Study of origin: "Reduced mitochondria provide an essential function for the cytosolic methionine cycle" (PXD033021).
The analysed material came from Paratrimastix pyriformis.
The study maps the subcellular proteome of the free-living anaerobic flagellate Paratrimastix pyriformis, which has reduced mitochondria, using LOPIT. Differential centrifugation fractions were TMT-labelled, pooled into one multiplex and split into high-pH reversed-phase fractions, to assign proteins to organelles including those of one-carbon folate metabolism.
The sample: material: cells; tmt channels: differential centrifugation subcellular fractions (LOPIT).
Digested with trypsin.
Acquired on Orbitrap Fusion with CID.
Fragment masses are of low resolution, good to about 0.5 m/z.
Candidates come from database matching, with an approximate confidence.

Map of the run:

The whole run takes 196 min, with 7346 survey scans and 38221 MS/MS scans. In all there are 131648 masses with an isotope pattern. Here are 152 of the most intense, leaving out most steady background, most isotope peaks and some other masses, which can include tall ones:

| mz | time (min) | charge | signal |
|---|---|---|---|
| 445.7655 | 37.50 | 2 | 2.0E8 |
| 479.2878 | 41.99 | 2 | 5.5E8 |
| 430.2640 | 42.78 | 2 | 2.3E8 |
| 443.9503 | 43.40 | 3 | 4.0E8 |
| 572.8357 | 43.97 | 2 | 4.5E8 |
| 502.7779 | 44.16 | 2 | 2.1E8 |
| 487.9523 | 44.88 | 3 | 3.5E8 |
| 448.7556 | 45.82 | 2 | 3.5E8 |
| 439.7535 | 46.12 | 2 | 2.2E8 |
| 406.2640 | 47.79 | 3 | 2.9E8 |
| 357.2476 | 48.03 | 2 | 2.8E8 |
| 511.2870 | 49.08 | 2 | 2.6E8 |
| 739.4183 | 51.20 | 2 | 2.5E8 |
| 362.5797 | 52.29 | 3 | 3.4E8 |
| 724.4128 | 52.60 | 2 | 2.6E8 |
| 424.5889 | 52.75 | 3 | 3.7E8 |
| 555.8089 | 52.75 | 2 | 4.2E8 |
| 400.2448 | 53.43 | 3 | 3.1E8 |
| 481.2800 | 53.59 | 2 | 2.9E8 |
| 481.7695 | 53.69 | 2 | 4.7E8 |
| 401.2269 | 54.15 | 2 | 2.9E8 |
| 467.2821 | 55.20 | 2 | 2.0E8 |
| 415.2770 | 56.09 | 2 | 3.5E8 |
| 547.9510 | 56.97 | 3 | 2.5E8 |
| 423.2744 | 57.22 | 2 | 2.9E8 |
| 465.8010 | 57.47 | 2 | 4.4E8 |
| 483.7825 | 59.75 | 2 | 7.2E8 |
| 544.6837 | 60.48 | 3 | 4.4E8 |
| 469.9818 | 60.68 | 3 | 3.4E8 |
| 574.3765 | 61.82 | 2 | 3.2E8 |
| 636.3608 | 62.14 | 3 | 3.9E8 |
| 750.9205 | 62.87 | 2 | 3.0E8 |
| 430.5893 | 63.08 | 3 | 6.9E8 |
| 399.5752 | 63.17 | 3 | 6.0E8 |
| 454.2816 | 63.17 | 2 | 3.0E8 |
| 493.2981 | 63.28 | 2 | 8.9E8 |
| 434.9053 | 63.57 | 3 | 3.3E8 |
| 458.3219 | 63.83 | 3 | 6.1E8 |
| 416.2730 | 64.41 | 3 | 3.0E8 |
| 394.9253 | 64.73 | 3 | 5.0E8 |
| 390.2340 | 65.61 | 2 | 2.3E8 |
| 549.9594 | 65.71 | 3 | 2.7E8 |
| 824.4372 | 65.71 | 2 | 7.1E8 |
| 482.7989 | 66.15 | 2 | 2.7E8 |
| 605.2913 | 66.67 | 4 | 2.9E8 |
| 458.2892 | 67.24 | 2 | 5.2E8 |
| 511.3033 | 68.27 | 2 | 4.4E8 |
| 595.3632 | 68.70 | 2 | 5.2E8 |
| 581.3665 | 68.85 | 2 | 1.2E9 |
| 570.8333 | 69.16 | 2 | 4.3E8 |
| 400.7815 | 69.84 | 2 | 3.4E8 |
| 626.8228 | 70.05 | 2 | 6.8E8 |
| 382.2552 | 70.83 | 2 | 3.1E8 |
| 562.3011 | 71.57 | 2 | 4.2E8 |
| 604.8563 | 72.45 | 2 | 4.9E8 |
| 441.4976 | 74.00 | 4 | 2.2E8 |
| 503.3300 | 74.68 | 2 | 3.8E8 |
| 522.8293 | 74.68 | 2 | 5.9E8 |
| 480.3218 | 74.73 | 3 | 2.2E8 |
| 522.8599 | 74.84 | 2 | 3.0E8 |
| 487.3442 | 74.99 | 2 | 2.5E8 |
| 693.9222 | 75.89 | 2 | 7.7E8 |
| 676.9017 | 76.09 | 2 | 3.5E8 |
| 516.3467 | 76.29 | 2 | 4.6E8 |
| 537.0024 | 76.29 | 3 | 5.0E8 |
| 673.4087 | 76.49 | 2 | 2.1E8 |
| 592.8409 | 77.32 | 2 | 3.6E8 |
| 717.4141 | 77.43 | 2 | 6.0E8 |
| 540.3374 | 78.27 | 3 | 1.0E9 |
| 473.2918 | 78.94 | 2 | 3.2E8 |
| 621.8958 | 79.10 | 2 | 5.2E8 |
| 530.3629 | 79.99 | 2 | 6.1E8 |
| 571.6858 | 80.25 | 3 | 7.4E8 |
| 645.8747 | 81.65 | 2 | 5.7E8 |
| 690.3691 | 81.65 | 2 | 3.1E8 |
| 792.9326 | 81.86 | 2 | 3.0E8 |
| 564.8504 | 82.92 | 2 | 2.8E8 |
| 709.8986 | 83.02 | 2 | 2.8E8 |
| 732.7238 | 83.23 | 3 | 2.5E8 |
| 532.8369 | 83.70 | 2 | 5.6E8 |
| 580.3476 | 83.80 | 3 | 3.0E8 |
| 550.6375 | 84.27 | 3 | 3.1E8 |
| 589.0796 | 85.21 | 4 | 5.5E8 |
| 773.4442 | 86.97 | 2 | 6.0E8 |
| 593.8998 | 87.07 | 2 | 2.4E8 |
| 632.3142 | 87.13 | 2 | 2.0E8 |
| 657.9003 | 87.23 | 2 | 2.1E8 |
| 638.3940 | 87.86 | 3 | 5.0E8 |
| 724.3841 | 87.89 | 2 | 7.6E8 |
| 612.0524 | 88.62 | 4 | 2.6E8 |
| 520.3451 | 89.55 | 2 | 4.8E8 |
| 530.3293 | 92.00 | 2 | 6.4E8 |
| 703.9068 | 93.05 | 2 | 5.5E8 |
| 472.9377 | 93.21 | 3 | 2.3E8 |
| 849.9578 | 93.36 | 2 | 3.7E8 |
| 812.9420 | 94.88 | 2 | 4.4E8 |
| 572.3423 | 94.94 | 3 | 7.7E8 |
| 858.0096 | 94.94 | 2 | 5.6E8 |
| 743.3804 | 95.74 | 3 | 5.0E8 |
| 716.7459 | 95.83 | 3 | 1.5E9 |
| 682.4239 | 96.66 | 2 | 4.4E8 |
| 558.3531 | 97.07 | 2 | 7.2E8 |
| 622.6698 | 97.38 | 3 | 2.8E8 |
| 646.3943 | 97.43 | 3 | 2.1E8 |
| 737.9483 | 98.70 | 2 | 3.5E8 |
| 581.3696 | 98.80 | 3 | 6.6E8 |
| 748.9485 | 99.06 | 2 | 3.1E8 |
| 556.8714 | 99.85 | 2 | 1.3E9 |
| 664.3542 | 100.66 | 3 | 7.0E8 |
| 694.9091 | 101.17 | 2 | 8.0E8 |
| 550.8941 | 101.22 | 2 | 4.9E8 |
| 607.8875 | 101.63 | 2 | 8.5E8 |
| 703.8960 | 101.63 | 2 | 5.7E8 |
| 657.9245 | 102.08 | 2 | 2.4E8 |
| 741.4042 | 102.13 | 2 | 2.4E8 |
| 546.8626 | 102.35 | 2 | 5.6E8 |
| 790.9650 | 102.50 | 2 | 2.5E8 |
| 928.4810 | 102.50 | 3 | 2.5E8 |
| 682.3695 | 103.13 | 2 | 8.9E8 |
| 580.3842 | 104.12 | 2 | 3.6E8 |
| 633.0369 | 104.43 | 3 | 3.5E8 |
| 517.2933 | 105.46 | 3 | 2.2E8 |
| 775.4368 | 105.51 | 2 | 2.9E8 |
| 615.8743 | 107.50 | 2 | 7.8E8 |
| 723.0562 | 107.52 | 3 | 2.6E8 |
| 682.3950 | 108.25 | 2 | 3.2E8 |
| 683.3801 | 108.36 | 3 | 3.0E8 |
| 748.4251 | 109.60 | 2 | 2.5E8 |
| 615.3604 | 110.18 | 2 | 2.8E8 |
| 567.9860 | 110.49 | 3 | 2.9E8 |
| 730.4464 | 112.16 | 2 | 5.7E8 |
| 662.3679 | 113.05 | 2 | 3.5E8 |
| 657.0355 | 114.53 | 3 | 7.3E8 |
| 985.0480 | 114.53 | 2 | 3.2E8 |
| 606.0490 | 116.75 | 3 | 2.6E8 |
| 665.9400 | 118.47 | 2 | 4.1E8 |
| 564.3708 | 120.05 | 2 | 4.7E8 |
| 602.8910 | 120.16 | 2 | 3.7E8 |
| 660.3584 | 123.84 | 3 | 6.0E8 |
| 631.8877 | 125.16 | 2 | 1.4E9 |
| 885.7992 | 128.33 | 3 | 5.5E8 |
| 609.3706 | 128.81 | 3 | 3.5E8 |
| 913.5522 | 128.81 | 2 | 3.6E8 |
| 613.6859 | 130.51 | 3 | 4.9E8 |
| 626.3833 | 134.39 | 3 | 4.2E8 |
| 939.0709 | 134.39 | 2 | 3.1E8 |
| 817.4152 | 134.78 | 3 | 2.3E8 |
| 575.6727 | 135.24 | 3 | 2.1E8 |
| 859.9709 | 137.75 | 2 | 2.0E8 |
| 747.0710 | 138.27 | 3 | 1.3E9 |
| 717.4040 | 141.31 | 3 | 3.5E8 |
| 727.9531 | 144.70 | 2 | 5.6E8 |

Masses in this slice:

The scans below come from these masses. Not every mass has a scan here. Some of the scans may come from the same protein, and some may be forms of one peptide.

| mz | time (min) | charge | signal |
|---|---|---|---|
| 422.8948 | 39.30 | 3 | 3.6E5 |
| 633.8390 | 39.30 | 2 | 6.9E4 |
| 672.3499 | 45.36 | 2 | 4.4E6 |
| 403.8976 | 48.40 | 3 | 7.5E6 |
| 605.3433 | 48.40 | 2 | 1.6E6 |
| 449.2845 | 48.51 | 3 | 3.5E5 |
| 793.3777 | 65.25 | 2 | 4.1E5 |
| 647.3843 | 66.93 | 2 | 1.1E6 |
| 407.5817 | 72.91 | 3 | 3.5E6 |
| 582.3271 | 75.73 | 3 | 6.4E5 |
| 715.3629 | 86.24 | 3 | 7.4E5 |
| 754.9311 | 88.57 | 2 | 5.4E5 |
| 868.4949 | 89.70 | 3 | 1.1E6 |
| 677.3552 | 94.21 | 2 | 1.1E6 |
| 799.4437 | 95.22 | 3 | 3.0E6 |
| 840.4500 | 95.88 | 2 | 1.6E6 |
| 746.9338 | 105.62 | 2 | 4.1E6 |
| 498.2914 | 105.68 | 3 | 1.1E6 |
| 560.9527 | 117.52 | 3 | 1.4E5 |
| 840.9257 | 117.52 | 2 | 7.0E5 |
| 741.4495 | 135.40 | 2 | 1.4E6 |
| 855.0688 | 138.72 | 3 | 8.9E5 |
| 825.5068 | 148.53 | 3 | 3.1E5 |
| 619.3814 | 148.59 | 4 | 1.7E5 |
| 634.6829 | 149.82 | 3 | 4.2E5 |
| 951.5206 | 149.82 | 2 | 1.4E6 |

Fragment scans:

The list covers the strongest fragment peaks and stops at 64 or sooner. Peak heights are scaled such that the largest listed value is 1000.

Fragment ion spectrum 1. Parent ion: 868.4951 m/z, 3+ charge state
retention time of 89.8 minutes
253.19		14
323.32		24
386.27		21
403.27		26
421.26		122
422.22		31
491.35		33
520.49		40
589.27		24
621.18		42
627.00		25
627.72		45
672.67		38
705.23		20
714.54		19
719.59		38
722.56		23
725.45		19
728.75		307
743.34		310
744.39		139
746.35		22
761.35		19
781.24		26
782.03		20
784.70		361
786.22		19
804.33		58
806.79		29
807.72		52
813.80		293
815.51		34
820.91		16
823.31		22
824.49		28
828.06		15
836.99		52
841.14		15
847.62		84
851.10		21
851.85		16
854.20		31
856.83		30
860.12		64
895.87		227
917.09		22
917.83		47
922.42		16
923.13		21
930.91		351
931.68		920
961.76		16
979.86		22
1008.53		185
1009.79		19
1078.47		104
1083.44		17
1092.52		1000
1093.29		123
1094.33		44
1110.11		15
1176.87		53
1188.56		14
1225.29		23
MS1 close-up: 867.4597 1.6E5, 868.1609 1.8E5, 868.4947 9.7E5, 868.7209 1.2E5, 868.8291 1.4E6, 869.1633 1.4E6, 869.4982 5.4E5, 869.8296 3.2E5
Likeliest peptide: [+229.1629]-RPTPGGTK[+229.1629]PPLSAAAPGPAPASF, 99%
Protein: Kinesin-associated protein 3 (PAPYR_283, A0ABQ8UZ41)
Ions assigned: 421.26 (y(4)), 589.27 (y(6)), 743.34 (y(8)), 386.27 (b(1)), 781.24 (b(11)(2+)), 824.49 (b(12)(2+)), 860.12 (b(13)(2+)), 895.87 (b(14)(2+)), 930.91 (b(15)(2+)), 979.86 (b(16)(2+)), 1008.53 (b(17)(2+)), 1092.52 (b(19)(2+)), 728.75 (b(19)(3+)), 784.70 (b(21)(3+)), 813.80 (b(22)(3+)), 403.27 (y(4)-H2O), 422.22 (y(4) 13C), 744.39 (y(8) 13C)

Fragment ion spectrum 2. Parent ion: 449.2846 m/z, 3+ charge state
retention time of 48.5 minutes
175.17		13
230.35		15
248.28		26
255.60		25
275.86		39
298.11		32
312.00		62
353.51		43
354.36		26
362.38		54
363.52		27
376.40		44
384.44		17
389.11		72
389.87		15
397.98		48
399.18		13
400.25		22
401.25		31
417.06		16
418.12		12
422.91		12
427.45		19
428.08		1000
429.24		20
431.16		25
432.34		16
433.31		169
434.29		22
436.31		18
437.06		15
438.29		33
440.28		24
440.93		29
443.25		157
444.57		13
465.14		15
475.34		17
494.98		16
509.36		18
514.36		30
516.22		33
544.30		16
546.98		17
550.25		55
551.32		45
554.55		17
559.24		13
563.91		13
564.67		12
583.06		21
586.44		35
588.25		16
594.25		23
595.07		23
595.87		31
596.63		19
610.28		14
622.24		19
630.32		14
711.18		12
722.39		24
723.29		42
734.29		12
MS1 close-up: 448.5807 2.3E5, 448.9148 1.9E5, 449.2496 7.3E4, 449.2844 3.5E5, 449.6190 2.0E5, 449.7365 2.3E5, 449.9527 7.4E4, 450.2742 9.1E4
Likeliest peptide: no peptide assigned

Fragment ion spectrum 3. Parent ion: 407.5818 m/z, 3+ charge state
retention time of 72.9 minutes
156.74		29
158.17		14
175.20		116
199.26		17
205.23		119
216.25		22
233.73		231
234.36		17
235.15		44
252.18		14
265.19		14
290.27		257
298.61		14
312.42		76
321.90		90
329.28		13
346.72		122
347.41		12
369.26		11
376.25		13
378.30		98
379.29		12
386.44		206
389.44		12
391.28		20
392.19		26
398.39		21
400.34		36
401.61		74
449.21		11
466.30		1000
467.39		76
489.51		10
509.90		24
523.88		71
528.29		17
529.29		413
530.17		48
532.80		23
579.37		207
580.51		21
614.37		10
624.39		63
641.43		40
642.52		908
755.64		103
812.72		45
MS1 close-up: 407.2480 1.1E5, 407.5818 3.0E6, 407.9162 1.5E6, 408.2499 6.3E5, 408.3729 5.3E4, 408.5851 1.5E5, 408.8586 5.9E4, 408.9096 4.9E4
Likeliest peptide: [+229.1629]-VAELLGPHR, 99%
Protein: N-terminal acetyltransferase A complex auxiliary subunit NAA15 (PAPYR_9584, A0ABQ8UAQ7)
Ions assigned: 175.20 (y(1)), 156.74 (y(2)(2+)), 205.23 (y(3)(2+)), 466.30 (y(4)), 233.73 (y(4)(2+)), 579.37 (y(5)), 290.27 (y(5)(2+)), 346.72 (y(6)(2+)), 400.34 (b(2)), 529.29 (b(3)), 642.52 (b(4)), 321.90 (b(4)(2+)), 755.64 (b(5)), 378.30 (b(5)(2+)), 812.72 (b(6)), 523.88 (b(8)(2+)), 392.19 (y(3)-NH3), 624.39 (b(4)-H2O), 401.61 (precursor-H2O(3+)), 467.39 (y(4) 13C), 530.17 (b(3) 13C), 580.51 (y(5) 13C)

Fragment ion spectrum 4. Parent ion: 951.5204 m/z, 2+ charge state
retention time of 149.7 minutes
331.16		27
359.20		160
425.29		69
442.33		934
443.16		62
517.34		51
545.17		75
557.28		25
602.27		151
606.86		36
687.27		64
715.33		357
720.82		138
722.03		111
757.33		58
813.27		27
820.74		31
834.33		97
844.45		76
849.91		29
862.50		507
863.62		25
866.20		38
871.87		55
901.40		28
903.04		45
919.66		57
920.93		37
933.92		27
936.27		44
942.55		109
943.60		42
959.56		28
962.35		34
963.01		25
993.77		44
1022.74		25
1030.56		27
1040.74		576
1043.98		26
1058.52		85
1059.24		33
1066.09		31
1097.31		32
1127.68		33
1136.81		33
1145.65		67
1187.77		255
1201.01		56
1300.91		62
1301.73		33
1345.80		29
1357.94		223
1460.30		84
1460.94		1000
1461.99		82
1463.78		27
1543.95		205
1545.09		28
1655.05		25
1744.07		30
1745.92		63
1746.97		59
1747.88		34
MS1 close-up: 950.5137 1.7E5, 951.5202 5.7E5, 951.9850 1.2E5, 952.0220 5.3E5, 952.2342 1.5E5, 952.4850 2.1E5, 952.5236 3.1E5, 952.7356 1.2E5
Likeliest peptide: [+229.1629]-EWGLFPVSSLDGPLR, 99%
Protein: Kinesin-associated protein 3 (PAPYR_283, A0ABQ8UZ41)
Ions assigned: 442.33 (y(4)), 557.28 (y(5)), 757.33 (y(7)), 1040.74 (y(10)), 1187.77 (y(11)), 1300.91 (y(12)), 1357.94 (y(13)), 1543.95 (y(14)), 359.20 (b(1)), 545.17 (b(2)), 602.27 (b(3)), 715.33 (b(4)), 862.50 (b(5)), 959.56 (b(6)), 1058.52 (b(7)), 1145.65 (b(8)), 1345.80 (b(10)), 1460.94 (b(11)), 425.29 (y(4)-NH3), 1127.68 (b(8)-H2O), 331.16 (a(1)), 517.34 (a(2)), 834.33 (a(5)), 1030.56 (a(7)), 942.55 (precursor-H2O(2+)), 443.16 (y(4) 13C), 863.62 (b(5) 13C), 1301.73 (y(12) 13C), 1461.99 (b(11) 13C), 1545.09 (y(14) 13C)

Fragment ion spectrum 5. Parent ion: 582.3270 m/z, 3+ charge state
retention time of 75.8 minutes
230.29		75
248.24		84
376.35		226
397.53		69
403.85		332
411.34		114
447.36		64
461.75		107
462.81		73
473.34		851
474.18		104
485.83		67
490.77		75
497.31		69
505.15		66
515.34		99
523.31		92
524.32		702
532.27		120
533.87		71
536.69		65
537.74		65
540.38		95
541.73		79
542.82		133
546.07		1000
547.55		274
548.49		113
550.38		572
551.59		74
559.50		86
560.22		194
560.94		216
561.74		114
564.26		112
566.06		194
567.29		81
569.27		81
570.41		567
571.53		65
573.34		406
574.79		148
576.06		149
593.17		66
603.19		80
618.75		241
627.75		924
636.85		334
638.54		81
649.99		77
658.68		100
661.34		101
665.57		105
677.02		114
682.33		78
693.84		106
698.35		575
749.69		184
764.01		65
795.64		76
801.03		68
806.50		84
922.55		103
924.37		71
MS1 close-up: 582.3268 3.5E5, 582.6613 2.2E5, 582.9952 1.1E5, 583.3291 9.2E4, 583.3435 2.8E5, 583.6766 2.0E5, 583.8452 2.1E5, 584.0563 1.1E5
Likeliest peptide: [+229.1629]-GQLVAPEC[+57.0215]TSPK[+229.1629], 99%
Protein: N-terminal acetyltransferase A complex auxiliary subunit NAA15 (PAPYR_9584, A0ABQ8UAQ7)
Ions assigned: 376.35 (y(1)), 473.34 (y(2)), 661.34 (y(4)), 411.34 (y(5)(2+)), 524.32 (y(7)(2+)), 698.35 (b(5)), 795.64 (b(6)), 924.37 (b(7)), 542.82 (b(8)(2+)), 636.85 (b(10)(2+)), 533.87 (b(8)-H2O(2+)), 560.22 (y(3) or y(8)(2+)), 474.18 (y(2) 13C)

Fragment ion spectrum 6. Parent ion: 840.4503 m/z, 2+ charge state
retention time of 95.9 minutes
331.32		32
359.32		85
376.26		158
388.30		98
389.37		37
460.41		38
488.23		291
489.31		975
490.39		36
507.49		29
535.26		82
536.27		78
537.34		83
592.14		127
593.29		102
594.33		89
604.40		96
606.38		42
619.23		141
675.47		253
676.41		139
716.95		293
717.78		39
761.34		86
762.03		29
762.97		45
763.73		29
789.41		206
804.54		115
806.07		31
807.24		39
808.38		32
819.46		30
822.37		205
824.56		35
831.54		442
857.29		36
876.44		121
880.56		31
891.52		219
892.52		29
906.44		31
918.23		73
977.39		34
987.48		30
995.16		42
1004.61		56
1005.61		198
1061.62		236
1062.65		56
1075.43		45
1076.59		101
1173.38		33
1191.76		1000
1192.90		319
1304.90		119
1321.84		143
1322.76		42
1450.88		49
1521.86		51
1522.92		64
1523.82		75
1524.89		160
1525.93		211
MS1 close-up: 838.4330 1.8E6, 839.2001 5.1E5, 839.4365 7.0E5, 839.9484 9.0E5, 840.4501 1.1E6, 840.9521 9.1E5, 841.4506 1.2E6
Likeliest peptide: [+229.1629]-EEMGLSEADLK[+229.1629], 99%
Protein: Kinesin-associated protein 3 (PAPYR_283, A0ABQ8UZ41)
Ions assigned: 376.26 (y(1)), 489.31 (y(2)), 604.40 (y(3)), 675.47 (y(4)), 804.54 (y(5)), 891.52 (y(6)), 1004.61 (y(7)), 1061.62 (y(8)), 1321.84 (y(10)), 359.32 (b(1)), 488.23 (b(2)), 619.23 (b(3)), 789.41 (b(5)), 876.44 (b(6)), 1005.61 (b(7)), 1076.59 (b(8)), 1191.76 (b(9)), 331.32 (a(1)), 460.41 (a(2)), 1304.90 (b(10) or y(10)-NH3), 831.54 (precursor-H2O(2+)), 490.39 (y(2) 13C), 892.52 (y(6) 13C), 1062.65 (y(8) 13C), 1192.90 (b(9) 13C), 1322.76 (y(10) 13C)

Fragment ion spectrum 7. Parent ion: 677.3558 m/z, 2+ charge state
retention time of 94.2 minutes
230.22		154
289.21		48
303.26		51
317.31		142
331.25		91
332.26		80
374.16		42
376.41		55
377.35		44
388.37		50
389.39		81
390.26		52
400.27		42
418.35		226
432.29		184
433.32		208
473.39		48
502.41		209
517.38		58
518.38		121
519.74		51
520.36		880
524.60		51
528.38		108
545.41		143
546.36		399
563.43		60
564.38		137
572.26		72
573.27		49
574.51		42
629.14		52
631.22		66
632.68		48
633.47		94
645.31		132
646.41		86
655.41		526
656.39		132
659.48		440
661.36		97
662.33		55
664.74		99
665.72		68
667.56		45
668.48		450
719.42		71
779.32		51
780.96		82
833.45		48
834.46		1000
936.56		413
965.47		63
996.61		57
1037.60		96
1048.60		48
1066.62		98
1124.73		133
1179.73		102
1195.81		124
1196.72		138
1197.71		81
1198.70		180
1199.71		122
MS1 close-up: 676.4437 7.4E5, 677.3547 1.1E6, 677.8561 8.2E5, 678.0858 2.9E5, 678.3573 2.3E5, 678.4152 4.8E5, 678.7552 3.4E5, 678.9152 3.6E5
Likeliest peptide: [+229.1629]-STPGFDMTLR, 99%
Protein: TRF2/HOY1 PH-like domain-containing protein (PAPYR_10708, A0ABQ8U761)
Ions assigned: 389.39 (y(3)), 520.36 (y(4)), 936.56 (y(8)), 1037.60 (y(9)), 317.31 (b(1)), 418.35 (b(2)), 719.42 (b(5)), 834.46 (b(6)), 965.47 (b(7)), 1066.62 (b(8)), 1179.73 (b(9)), 502.41 (y(4)-H2O), 400.27 (b(2)-H2O), 1048.60 (b(8)-H2O), 289.21 (a(1)), 668.48 (precursor-H2O(2+))

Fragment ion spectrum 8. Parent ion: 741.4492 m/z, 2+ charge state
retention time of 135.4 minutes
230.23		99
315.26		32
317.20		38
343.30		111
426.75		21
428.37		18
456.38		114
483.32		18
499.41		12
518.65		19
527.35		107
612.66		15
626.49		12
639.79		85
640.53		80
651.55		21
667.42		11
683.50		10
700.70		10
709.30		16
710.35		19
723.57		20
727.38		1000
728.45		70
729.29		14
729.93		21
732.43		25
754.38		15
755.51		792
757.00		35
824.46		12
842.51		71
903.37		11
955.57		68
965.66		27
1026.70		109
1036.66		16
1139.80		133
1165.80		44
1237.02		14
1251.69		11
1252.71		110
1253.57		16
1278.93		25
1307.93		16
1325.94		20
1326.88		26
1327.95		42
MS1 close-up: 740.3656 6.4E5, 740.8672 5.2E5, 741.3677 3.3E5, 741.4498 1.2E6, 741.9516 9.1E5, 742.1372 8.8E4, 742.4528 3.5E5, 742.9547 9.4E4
Likeliest peptide: [+229.1629]-LLALDPLAEAAR, 99%
Protein: N-terminal acetyltransferase A complex auxiliary subunit NAA15 (PAPYR_9584, A0ABQ8UAQ7)
Ions assigned: 317.20 (y(3)), 727.38 (y(7)), 842.51 (y(8)), 955.57 (y(9)), 1026.70 (y(10)), 1139.80 (y(11)), 343.30 (b(1)), 456.38 (b(2)), 527.35 (b(3)), 640.53 (b(4)), 755.51 (b(5)), 965.66 (b(7)), 1036.66 (b(8)), 1165.80 (b(9)), 315.26 (a(1)), 732.43 (precursor-H2O(2+)), 728.45 (y(7) 13C)

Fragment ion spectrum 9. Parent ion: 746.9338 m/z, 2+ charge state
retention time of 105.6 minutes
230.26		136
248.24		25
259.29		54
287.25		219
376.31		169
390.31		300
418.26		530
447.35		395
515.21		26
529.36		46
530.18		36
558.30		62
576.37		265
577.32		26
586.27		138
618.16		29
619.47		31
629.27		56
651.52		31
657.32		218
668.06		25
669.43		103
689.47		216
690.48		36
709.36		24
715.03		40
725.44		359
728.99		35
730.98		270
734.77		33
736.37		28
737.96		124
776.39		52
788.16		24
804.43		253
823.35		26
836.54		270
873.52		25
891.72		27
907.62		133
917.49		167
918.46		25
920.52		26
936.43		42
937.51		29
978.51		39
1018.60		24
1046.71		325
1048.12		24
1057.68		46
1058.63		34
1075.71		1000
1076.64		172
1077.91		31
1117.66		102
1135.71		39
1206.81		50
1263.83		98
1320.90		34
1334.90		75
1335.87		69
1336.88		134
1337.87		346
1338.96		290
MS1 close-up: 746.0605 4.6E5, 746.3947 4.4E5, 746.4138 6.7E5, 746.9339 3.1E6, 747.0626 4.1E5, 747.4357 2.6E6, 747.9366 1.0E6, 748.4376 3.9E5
Likeliest peptide: [+229.1629]-GMPAAFIEAK[+229.1629], 99%
Protein: N-terminal acetyltransferase A complex auxiliary subunit NAA15 (PAPYR_9584, A0ABQ8UAQ7)
Ions assigned: 376.31 (y(1)), 447.35 (y(2)), 576.37 (y(3)), 689.47 (y(4)), 836.54 (y(5)), 907.62 (y(6)), 1075.71 (y(8)), 1206.81 (y(9)), 287.25 (b(1)), 418.26 (b(2)), 515.21 (b(3)), 586.27 (b(4)), 657.32 (b(5)), 804.43 (b(6)), 917.49 (b(7)), 1046.71 (b(8)), 1117.66 (b(9)), 1057.68 (y(8)-H2O), 259.29 (a(1)), 390.31 (a(2)), 1018.60 (a(8)), 737.96 (precursor-H2O(2+)), 577.32 (y(3) 13C), 690.48 (y(4) 13C), 918.46 (b(7) 13C), 1076.64 (y(8) 13C)

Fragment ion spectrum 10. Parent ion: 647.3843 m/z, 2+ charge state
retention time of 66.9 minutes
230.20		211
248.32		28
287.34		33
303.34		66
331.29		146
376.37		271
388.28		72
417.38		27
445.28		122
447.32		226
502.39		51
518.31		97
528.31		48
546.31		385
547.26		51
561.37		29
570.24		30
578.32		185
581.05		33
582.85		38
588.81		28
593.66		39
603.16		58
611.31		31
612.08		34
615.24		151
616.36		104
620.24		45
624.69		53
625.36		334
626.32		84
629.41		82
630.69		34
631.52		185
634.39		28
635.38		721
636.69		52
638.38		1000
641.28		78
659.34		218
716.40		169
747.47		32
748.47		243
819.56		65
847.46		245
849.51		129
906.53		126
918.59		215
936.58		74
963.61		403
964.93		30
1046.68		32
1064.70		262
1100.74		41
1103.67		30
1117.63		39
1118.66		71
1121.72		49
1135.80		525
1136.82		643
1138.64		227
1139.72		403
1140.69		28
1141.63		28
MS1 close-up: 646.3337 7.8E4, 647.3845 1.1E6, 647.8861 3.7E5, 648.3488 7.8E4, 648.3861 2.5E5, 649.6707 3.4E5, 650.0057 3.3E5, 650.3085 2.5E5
Likeliest peptide: [+229.1629]-TGGTIGMAK[+229.1629], 99%
Protein: asparaginase (PAPYR_932, A0ABQ8UUV0)
Ions assigned: 376.37 (y(1)), 447.32 (y(2)), 578.32 (y(3)), 635.38 (y(4)), 748.47 (y(5)), 849.51 (y(6)), 906.53 (y(7)), 963.61 (y(8)), 331.29 (b(1)), 388.28 (b(2)), 445.28 (b(3)), 546.31 (b(4)), 659.34 (b(5)), 716.40 (b(6)), 847.46 (b(7)), 918.59 (b(8)), 561.37 (y(3)-NH3), 528.31 (b(4)-H2O), 303.34 (a(1)), 417.38 (a(3)), 518.31 (a(4)), 819.56 (a(7)), 638.38 (precursor-H2O(2+)), 547.26 (b(4) 13C)

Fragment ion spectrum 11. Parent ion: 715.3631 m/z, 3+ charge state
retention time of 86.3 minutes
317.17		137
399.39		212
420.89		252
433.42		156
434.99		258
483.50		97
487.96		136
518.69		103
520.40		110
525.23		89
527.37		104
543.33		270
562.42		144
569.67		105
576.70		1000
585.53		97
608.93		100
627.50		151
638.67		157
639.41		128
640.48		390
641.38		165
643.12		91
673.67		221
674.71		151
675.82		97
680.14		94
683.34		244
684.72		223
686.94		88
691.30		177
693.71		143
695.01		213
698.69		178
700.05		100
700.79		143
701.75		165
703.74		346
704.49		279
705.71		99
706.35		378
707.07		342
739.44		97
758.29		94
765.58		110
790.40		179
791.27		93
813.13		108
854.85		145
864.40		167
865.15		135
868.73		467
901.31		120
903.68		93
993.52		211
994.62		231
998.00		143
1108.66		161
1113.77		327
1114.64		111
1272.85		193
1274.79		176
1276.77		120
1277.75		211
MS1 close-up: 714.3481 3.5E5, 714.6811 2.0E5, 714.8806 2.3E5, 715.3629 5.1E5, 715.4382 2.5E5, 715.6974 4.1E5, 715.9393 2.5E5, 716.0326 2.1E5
Likeliest peptide: [+229.1629]-RDAAGPAPADESAWTFPR, 99%
Protein: Kinesin-associated protein 3 (PAPYR_283, A0ABQ8UZ41)
Ions assigned: 520.40 (y(4)), 706.35 (y(5)), 864.40 (y(7)), 993.52 (y(8)), 1108.66 (y(9)), 1276.77 (y(11)), 638.67 (y(11)(2+)), 399.39 (b(6)(2+)), 868.73 (b(7)), 434.99 (b(7)(2+)), 483.50 (b(8)(2+)), 518.69 (b(9)(2+)), 576.70 (b(10)(2+)), 640.48 (b(11)(2+)), 684.72 (b(12)(2+)), 813.13 (b(14)(2+)), 683.34 (b(5)-NH3)

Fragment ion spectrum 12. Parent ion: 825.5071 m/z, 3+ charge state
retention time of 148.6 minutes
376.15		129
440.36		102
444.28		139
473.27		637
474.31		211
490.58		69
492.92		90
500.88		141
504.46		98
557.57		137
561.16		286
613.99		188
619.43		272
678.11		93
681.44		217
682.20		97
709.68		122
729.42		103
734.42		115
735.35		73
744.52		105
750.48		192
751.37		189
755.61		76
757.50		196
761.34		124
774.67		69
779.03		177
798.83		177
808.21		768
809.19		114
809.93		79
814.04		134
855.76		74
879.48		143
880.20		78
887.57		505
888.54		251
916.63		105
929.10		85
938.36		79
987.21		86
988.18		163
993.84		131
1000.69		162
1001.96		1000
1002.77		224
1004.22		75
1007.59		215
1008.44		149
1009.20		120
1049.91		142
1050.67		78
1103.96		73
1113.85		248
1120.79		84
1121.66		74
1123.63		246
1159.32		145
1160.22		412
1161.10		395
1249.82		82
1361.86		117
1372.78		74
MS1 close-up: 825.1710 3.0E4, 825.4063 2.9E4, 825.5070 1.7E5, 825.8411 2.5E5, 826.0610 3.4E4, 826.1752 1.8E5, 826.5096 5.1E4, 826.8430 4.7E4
Likeliest peptide: [+229.1629]-FLEMEQLQLILGK[+229.1629]PK[+229.1629], 99%
Protein: Kinesin-associated protein 3 (PAPYR_283, A0ABQ8UZ41)
Ions assigned: 473.27 (y(2)), 887.57 (y(4)), 1000.69 (y(5)), 500.88 (y(5)(2+)), 1113.85 (y(6)), 557.57 (y(6)(2+)), 613.99 (y(7)(2+)), 678.11 (y(8)(2+)), 734.42 (y(9)(2+)), 798.83 (y(10)(2+)), 1049.91 (y(14)(2+)), 619.43 (b(3)), 750.48 (b(4)), 879.48 (b(5)), 1007.59 (b(6)), 1120.79 (b(7)), 561.16 (b(7)(2+)), 1361.86 (b(9)), 681.44 (b(9)(2+)), 1001.96 (b(13)(2+)), 814.04 (b(12)-H2O(2+)), 474.31 (y(2) 13C), 888.54 (y(4) 13C), 1008.44 (b(6) 13C), 1121.66 (b(7) 13C)

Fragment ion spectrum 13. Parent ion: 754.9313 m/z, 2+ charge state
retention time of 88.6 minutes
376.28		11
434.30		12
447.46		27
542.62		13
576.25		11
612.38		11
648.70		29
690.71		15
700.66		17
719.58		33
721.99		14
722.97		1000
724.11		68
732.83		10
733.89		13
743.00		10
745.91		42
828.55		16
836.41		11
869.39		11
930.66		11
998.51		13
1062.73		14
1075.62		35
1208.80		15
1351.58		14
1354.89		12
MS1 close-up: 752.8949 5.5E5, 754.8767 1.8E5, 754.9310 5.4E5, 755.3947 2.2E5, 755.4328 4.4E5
Likeliest peptide: [+229.1629]-GM[+15.9949]PAAFIEAK[+229.1629], 80%
Protein: N-terminal acetyltransferase A complex auxiliary subunit NAA15 (PAPYR_9584, A0ABQ8UAQ7), if the peptide is right
Ions assigned: 447.46 (y(2)), 1075.62 (y(8)), 745.91 (precursor-H2O(2+))

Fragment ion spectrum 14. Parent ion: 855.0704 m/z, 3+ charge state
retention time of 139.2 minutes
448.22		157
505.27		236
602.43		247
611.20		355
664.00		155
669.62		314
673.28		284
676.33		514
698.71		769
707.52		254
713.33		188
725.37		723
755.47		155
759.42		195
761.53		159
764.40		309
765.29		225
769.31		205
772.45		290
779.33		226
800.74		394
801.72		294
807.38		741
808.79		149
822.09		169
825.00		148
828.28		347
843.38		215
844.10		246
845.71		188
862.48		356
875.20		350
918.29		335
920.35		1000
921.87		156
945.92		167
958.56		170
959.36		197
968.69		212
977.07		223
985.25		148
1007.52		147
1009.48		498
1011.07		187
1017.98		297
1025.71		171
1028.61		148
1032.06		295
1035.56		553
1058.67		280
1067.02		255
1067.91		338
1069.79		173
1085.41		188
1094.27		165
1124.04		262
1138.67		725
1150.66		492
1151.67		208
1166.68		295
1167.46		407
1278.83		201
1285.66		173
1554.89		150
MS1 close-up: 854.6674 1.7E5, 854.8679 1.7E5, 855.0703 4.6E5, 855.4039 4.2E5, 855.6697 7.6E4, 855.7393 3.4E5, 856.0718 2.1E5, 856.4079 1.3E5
Likeliest peptide: [+229.1629]-FLGEMIDDQFEFHNYC[+57.0215]LR, 99%
Protein: N-terminal acetyltransferase A complex auxiliary subunit NAA15 (PAPYR_9584, A0ABQ8UAQ7)
Ions assigned: 448.22 (y(3)), 611.20 (y(4)), 725.37 (y(5)), 862.48 (y(6)), 1009.48 (y(7)), 505.27 (y(7)(2+)), 1285.66 (y(9)), 707.52 (y(10)(2+)), 673.28 (y(15)(3+)), 1094.27 (y(17)(2+)), 676.33 (b(4)), 807.38 (b(5)), 1035.56 (b(7)), 1150.66 (b(8)), 1278.83 (b(9)), 713.33 (b(10)(2+)), 1554.89 (b(11)), 977.07 (b(14)(2+)), 1058.67 (b(15)(2+)), 1028.61 (y(16)-H2O(2+)), 1007.52 (a(7)), 920.35 (b(13)(2+) or b(6)), 1138.67 (y(8) or b(16)(2+)), 1151.67 (b(8) 13C)

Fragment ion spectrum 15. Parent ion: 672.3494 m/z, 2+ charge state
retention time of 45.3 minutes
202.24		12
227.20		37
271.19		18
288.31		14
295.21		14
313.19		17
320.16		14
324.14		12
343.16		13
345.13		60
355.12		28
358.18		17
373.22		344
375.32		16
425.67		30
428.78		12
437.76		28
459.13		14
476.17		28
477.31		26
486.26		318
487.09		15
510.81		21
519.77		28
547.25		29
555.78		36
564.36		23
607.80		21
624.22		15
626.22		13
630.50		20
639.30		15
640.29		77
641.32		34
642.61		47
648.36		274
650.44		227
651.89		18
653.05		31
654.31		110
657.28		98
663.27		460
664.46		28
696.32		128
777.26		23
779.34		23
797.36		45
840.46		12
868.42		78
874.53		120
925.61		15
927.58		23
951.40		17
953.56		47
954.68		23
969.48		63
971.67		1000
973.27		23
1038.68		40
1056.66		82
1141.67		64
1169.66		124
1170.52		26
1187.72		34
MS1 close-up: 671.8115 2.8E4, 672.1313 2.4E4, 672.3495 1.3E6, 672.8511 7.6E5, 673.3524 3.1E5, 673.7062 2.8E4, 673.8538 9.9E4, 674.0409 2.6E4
Likeliest peptide: [+42.0106]-SSRPPETATSLR, 99%
Protein: Kinesin-associated protein 3 (PAPYR_283, A0ABQ8UZ41)
Ions assigned: 547.25 (y(5)), 648.36 (y(6)), 874.53 (y(8)), 437.76 (y(8)(2+)), 971.67 (y(9)), 486.26 (y(9)(2+)), 564.36 (y(10)(2+)), 607.80 (y(11)(2+)), 373.22 (b(3)), 696.32 (b(6)), 797.36 (b(7)), 868.42 (b(8)), 969.48 (b(9)), 1056.66 (b(10)), 1169.66 (b(11)), 953.56 (y(9)-H2O), 355.12 (b(3)-H2O), 779.34 (b(7)-H2O), 345.13 (a(3)), 1141.67 (a(11)), 663.27 (precursor-H2O(2+)), 954.68 (y(9)-H2O 13C), 1170.52 (b(11) 13C)

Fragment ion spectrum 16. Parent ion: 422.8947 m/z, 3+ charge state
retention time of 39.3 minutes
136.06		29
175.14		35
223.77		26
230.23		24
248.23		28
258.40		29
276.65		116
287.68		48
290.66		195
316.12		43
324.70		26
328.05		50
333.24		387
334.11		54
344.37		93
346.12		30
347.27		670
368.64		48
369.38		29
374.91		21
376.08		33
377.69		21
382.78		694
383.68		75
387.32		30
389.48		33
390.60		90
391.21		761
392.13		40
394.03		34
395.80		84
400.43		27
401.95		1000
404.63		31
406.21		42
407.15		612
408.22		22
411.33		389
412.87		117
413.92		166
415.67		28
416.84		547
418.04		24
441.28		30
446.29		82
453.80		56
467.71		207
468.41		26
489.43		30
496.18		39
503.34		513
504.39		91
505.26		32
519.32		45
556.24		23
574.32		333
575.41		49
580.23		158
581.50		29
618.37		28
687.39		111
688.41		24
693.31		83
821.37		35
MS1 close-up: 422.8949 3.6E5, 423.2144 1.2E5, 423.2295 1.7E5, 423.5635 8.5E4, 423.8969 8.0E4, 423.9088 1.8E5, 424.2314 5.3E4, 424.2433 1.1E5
Likeliest peptide: HAHAYLAGLGTR, 99%
Protein: N-terminal acetyltransferase A complex auxiliary subunit NAA15 (PAPYR_9584, A0ABQ8UAQ7)
Ions assigned: 175.14 (y(1)), 333.24 (y(3)), 446.29 (y(4)), 503.34 (y(5)), 574.32 (y(6)), 287.68 (y(6)(2+)), 687.39 (y(7)), 344.37 (y(7)(2+)), 346.12 (b(3)), 580.23 (b(5)), 290.66 (b(5)(2+)), 693.31 (b(6)), 347.27 (b(6)(2+)), 382.78 (b(7)(2+)), 821.37 (b(8)), 411.33 (b(8)(2+)), 467.71 (b(9)(2+)), 316.12 (y(3)-NH3), 136.06 (imm(Y)), 504.39 (y(5) 13C), 575.41 (y(6) 13C), 688.41 (y(7) 13C)

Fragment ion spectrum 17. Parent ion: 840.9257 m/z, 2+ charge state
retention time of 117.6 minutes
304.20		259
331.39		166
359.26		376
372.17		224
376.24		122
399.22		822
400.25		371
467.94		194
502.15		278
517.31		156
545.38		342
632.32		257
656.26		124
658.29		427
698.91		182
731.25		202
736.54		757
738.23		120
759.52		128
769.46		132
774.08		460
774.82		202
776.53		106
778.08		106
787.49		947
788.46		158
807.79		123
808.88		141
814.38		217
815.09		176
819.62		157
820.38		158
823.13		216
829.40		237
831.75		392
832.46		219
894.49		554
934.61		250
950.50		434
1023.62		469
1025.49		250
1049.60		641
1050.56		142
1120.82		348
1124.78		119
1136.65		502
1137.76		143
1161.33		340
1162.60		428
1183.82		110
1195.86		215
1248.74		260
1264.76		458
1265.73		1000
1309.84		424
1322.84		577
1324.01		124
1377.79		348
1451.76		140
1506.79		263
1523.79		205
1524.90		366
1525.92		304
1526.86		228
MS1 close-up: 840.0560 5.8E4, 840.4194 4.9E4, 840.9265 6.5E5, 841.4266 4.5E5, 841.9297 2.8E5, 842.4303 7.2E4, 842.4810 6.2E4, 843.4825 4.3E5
Likeliest peptide: [+229.1629]-EWLEYVAQEER, 99%
Protein: Kinesin-associated protein 3 (PAPYR_283, A0ABQ8UZ41)
Ions assigned: 304.20 (y(2)), 632.32 (y(5)), 894.49 (y(7)), 1023.62 (y(8)), 1136.65 (y(9)), 1322.84 (y(10)), 359.26 (b(1)), 545.38 (b(2)), 787.49 (b(4)), 950.50 (b(5)), 1049.60 (b(6)), 1248.74 (b(8)), 1377.79 (b(9)), 1506.79 (b(10)), 769.46 (b(4)-H2O), 331.39 (a(1)), 517.31 (a(2)), 759.52 (a(4)), 831.75 (precursor-H2O(2+)), 788.46 (b(4) 13C), 1050.56 (b(6) 13C), 1137.76 (y(9) 13C), 1324.01 (y(10) 13C)

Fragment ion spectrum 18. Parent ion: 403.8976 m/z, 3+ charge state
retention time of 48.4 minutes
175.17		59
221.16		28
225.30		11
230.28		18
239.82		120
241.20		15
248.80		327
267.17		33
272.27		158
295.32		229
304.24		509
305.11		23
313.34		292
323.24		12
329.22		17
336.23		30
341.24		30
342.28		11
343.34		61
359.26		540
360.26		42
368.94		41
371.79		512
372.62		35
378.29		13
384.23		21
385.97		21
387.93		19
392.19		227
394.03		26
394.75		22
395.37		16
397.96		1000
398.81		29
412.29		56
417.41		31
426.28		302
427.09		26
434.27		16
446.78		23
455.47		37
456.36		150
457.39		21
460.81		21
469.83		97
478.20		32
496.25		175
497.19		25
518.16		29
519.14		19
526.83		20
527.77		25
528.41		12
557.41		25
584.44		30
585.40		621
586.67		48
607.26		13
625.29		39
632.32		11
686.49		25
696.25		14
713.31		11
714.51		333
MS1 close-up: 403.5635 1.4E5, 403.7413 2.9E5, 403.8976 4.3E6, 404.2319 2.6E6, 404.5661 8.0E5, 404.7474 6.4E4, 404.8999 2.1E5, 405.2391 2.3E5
Likeliest peptide: [+229.1629]-LLEEHSPR, 99%
Protein: N-terminal acetyltransferase A complex auxiliary subunit NAA15 (PAPYR_9584, A0ABQ8UAQ7)
Ions assigned: 175.17 (y(1)), 272.27 (y(2)), 359.26 (y(3)), 496.25 (y(4)), 248.80 (y(4)(2+)), 625.29 (y(5)), 313.34 (y(5)(2+)), 343.34 (b(1)), 456.36 (b(2)), 585.40 (b(3)), 714.51 (b(4)), 426.28 (b(5)(2+)), 469.83 (b(6)(2+)), 341.24 (y(3)-H2O), 239.82 (y(4)-H2O(2+)), 557.41 (a(3)), 397.96 (precursor-H2O(3+)), 360.26 (y(3) 13C), 457.39 (b(2) 13C), 497.19 (y(4) 13C)

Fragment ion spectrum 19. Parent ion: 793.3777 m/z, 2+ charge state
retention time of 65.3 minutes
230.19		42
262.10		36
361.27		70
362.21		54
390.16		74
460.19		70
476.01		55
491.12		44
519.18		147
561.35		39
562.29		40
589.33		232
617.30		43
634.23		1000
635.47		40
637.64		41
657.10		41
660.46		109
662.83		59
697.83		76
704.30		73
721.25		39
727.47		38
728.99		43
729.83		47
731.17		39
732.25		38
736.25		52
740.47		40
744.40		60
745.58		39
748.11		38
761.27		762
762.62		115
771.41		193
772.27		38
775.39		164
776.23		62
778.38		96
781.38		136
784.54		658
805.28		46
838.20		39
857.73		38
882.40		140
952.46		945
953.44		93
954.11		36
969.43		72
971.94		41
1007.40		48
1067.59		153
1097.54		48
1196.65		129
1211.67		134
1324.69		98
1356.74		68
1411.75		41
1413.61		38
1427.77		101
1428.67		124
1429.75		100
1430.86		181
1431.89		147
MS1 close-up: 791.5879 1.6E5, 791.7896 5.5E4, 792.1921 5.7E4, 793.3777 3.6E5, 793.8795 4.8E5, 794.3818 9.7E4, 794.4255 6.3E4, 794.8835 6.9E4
Likeliest peptide: [+229.1629]-C[+57.0215]EDFTSQNISR, 99%
Protein: TRF2/HOY1 PH-like domain-containing protein (PAPYR_10708, A0ABQ8U761)
Ions assigned: 262.10 (y(2)), 704.30 (y(6)), 952.46 (y(8)), 1067.59 (y(9)), 1196.65 (y(10)), 390.16 (b(1)), 519.18 (b(2)), 634.23 (b(3)), 781.38 (b(4)), 882.40 (b(5)), 969.43 (b(6)), 1097.54 (b(7)), 1211.67 (b(8)), 1324.69 (b(9)), 1411.75 (b(10)), 784.54 (precursor-H2O(2+)), 953.44 (y(8) 13C)

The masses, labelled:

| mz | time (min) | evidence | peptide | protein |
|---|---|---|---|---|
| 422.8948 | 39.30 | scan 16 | HAHAYLAGLGTR | N-terminal acetyltransferase A complex auxiliary subunit NAA15 (A0ABQ8UAQ7) |
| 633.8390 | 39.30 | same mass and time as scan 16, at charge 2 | HAHAYLAGLGTR | N-terminal acetyltransferase A complex auxiliary subunit NAA15 (A0ABQ8UAQ7) |
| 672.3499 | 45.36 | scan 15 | [+42.0106]-SSRPPETATSLR | Kinesin-associated protein 3 (A0ABQ8UZ41) |
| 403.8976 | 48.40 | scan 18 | [+229.1629]-LLEEHSPR | N-terminal acetyltransferase A complex auxiliary subunit NAA15 (A0ABQ8UAQ7) |
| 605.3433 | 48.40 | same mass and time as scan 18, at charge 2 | [+229.1629]-LLEEHSPR | N-terminal acetyltransferase A complex auxiliary subunit NAA15 (A0ABQ8UAQ7) |
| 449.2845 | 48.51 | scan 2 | not assigned | - |
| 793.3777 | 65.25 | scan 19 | [+229.1629]-C[+57.0215]EDFTSQNISR | TRF2/HOY1 PH-like domain-containing protein (A0ABQ8U761) |
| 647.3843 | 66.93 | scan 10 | [+229.1629]-TGGTIGMAK[+229.1629] | asparaginase (A0ABQ8UUV0) |
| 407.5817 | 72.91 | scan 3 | [+229.1629]-VAELLGPHR | N-terminal acetyltransferase A complex auxiliary subunit NAA15 (A0ABQ8UAQ7) |
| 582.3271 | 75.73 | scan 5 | [+229.1629]-GQLVAPEC[+57.0215]TSPK[+229.1629] | N-terminal acetyltransferase A complex auxiliary subunit NAA15 (A0ABQ8UAQ7) |
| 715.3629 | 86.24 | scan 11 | [+229.1629]-RDAAGPAPADESAWTFPR | Kinesin-associated protein 3 (A0ABQ8UZ41) |
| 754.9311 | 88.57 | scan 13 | [+229.1629]-GM[+15.9949]PAAFIEAK[+229.1629] (uncertain) | N-terminal acetyltransferase A complex auxiliary subunit NAA15 (A0ABQ8UAQ7), if the peptide is right |
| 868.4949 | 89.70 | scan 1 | [+229.1629]-RPTPGGTK[+229.1629]PPLSAAAPGPAPASF | Kinesin-associated protein 3 (A0ABQ8UZ41) |
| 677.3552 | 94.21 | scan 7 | [+229.1629]-STPGFDMTLR | TRF2/HOY1 PH-like domain-containing protein (A0ABQ8U761) |
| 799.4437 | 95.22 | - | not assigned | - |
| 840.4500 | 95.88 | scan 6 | [+229.1629]-EEMGLSEADLK[+229.1629] | Kinesin-associated protein 3 (A0ABQ8UZ41) |
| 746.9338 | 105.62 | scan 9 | [+229.1629]-GMPAAFIEAK[+229.1629] | N-terminal acetyltransferase A complex auxiliary subunit NAA15 (A0ABQ8UAQ7) |
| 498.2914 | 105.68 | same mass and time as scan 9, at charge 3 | [+229.1629]-GMPAAFIEAK[+229.1629] | N-terminal acetyltransferase A complex auxiliary subunit NAA15 (A0ABQ8UAQ7) |
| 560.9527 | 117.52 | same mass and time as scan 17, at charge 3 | [+229.1629]-EWLEYVAQEER | Kinesin-associated protein 3 (A0ABQ8UZ41) |
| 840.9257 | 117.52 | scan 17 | [+229.1629]-EWLEYVAQEER | Kinesin-associated protein 3 (A0ABQ8UZ41) |
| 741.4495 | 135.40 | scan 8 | [+229.1629]-LLALDPLAEAAR | N-terminal acetyltransferase A complex auxiliary subunit NAA15 (A0ABQ8UAQ7) |
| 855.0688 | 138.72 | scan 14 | [+229.1629]-FLGEMIDDQFEFHNYC[+57.0215]LR | N-terminal acetyltransferase A complex auxiliary subunit NAA15 (A0ABQ8UAQ7) |
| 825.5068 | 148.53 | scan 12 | [+229.1629]-FLEMEQLQLILGK[+229.1629]PK[+229.1629] | Kinesin-associated protein 3 (A0ABQ8UZ41) |
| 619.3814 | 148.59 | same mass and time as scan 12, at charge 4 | [+229.1629]-FLEMEQLQLILGK[+229.1629]PK[+229.1629] | Kinesin-associated protein 3 (A0ABQ8UZ41) |
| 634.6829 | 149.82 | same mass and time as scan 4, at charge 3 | [+229.1629]-EWGLFPVSSLDGPLR | Kinesin-associated protein 3 (A0ABQ8UZ41) |
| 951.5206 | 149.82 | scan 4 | [+229.1629]-EWGLFPVSSLDGPLR | Kinesin-associated protein 3 (A0ABQ8UZ41) |

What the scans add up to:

- Scans 1, 4, 6, 11, 12, 15 and 17: 7 peptides of Kinesin-associated protein 3 (PAPYR_283, A0ABQ8UZ41). These scans cover residues 2-13, 342-364, 511-528, 554-564, 662-676, 689-703 and 1563-1573 of its 1689 residues.
- Scans 3, 5, 8, 9, 14, 16 and 18: 7 peptides of N-terminal acetyltransferase A complex auxiliary subunit NAA15 (PAPYR_9584, A0ABQ8UAQ7). These scans cover residues 339-348, 531-548, 718-729, 733-740, 800-808, 855-866 and 872-883 of its 982 residues. Scan 13 may belong here too.
- Scans 7 and 19: 2 peptides of TRF2/HOY1 PH-like domain-containing protein (PAPYR_10708, A0ABQ8U761). These scans cover residues 159-169 and 798-807 of its 1423 residues.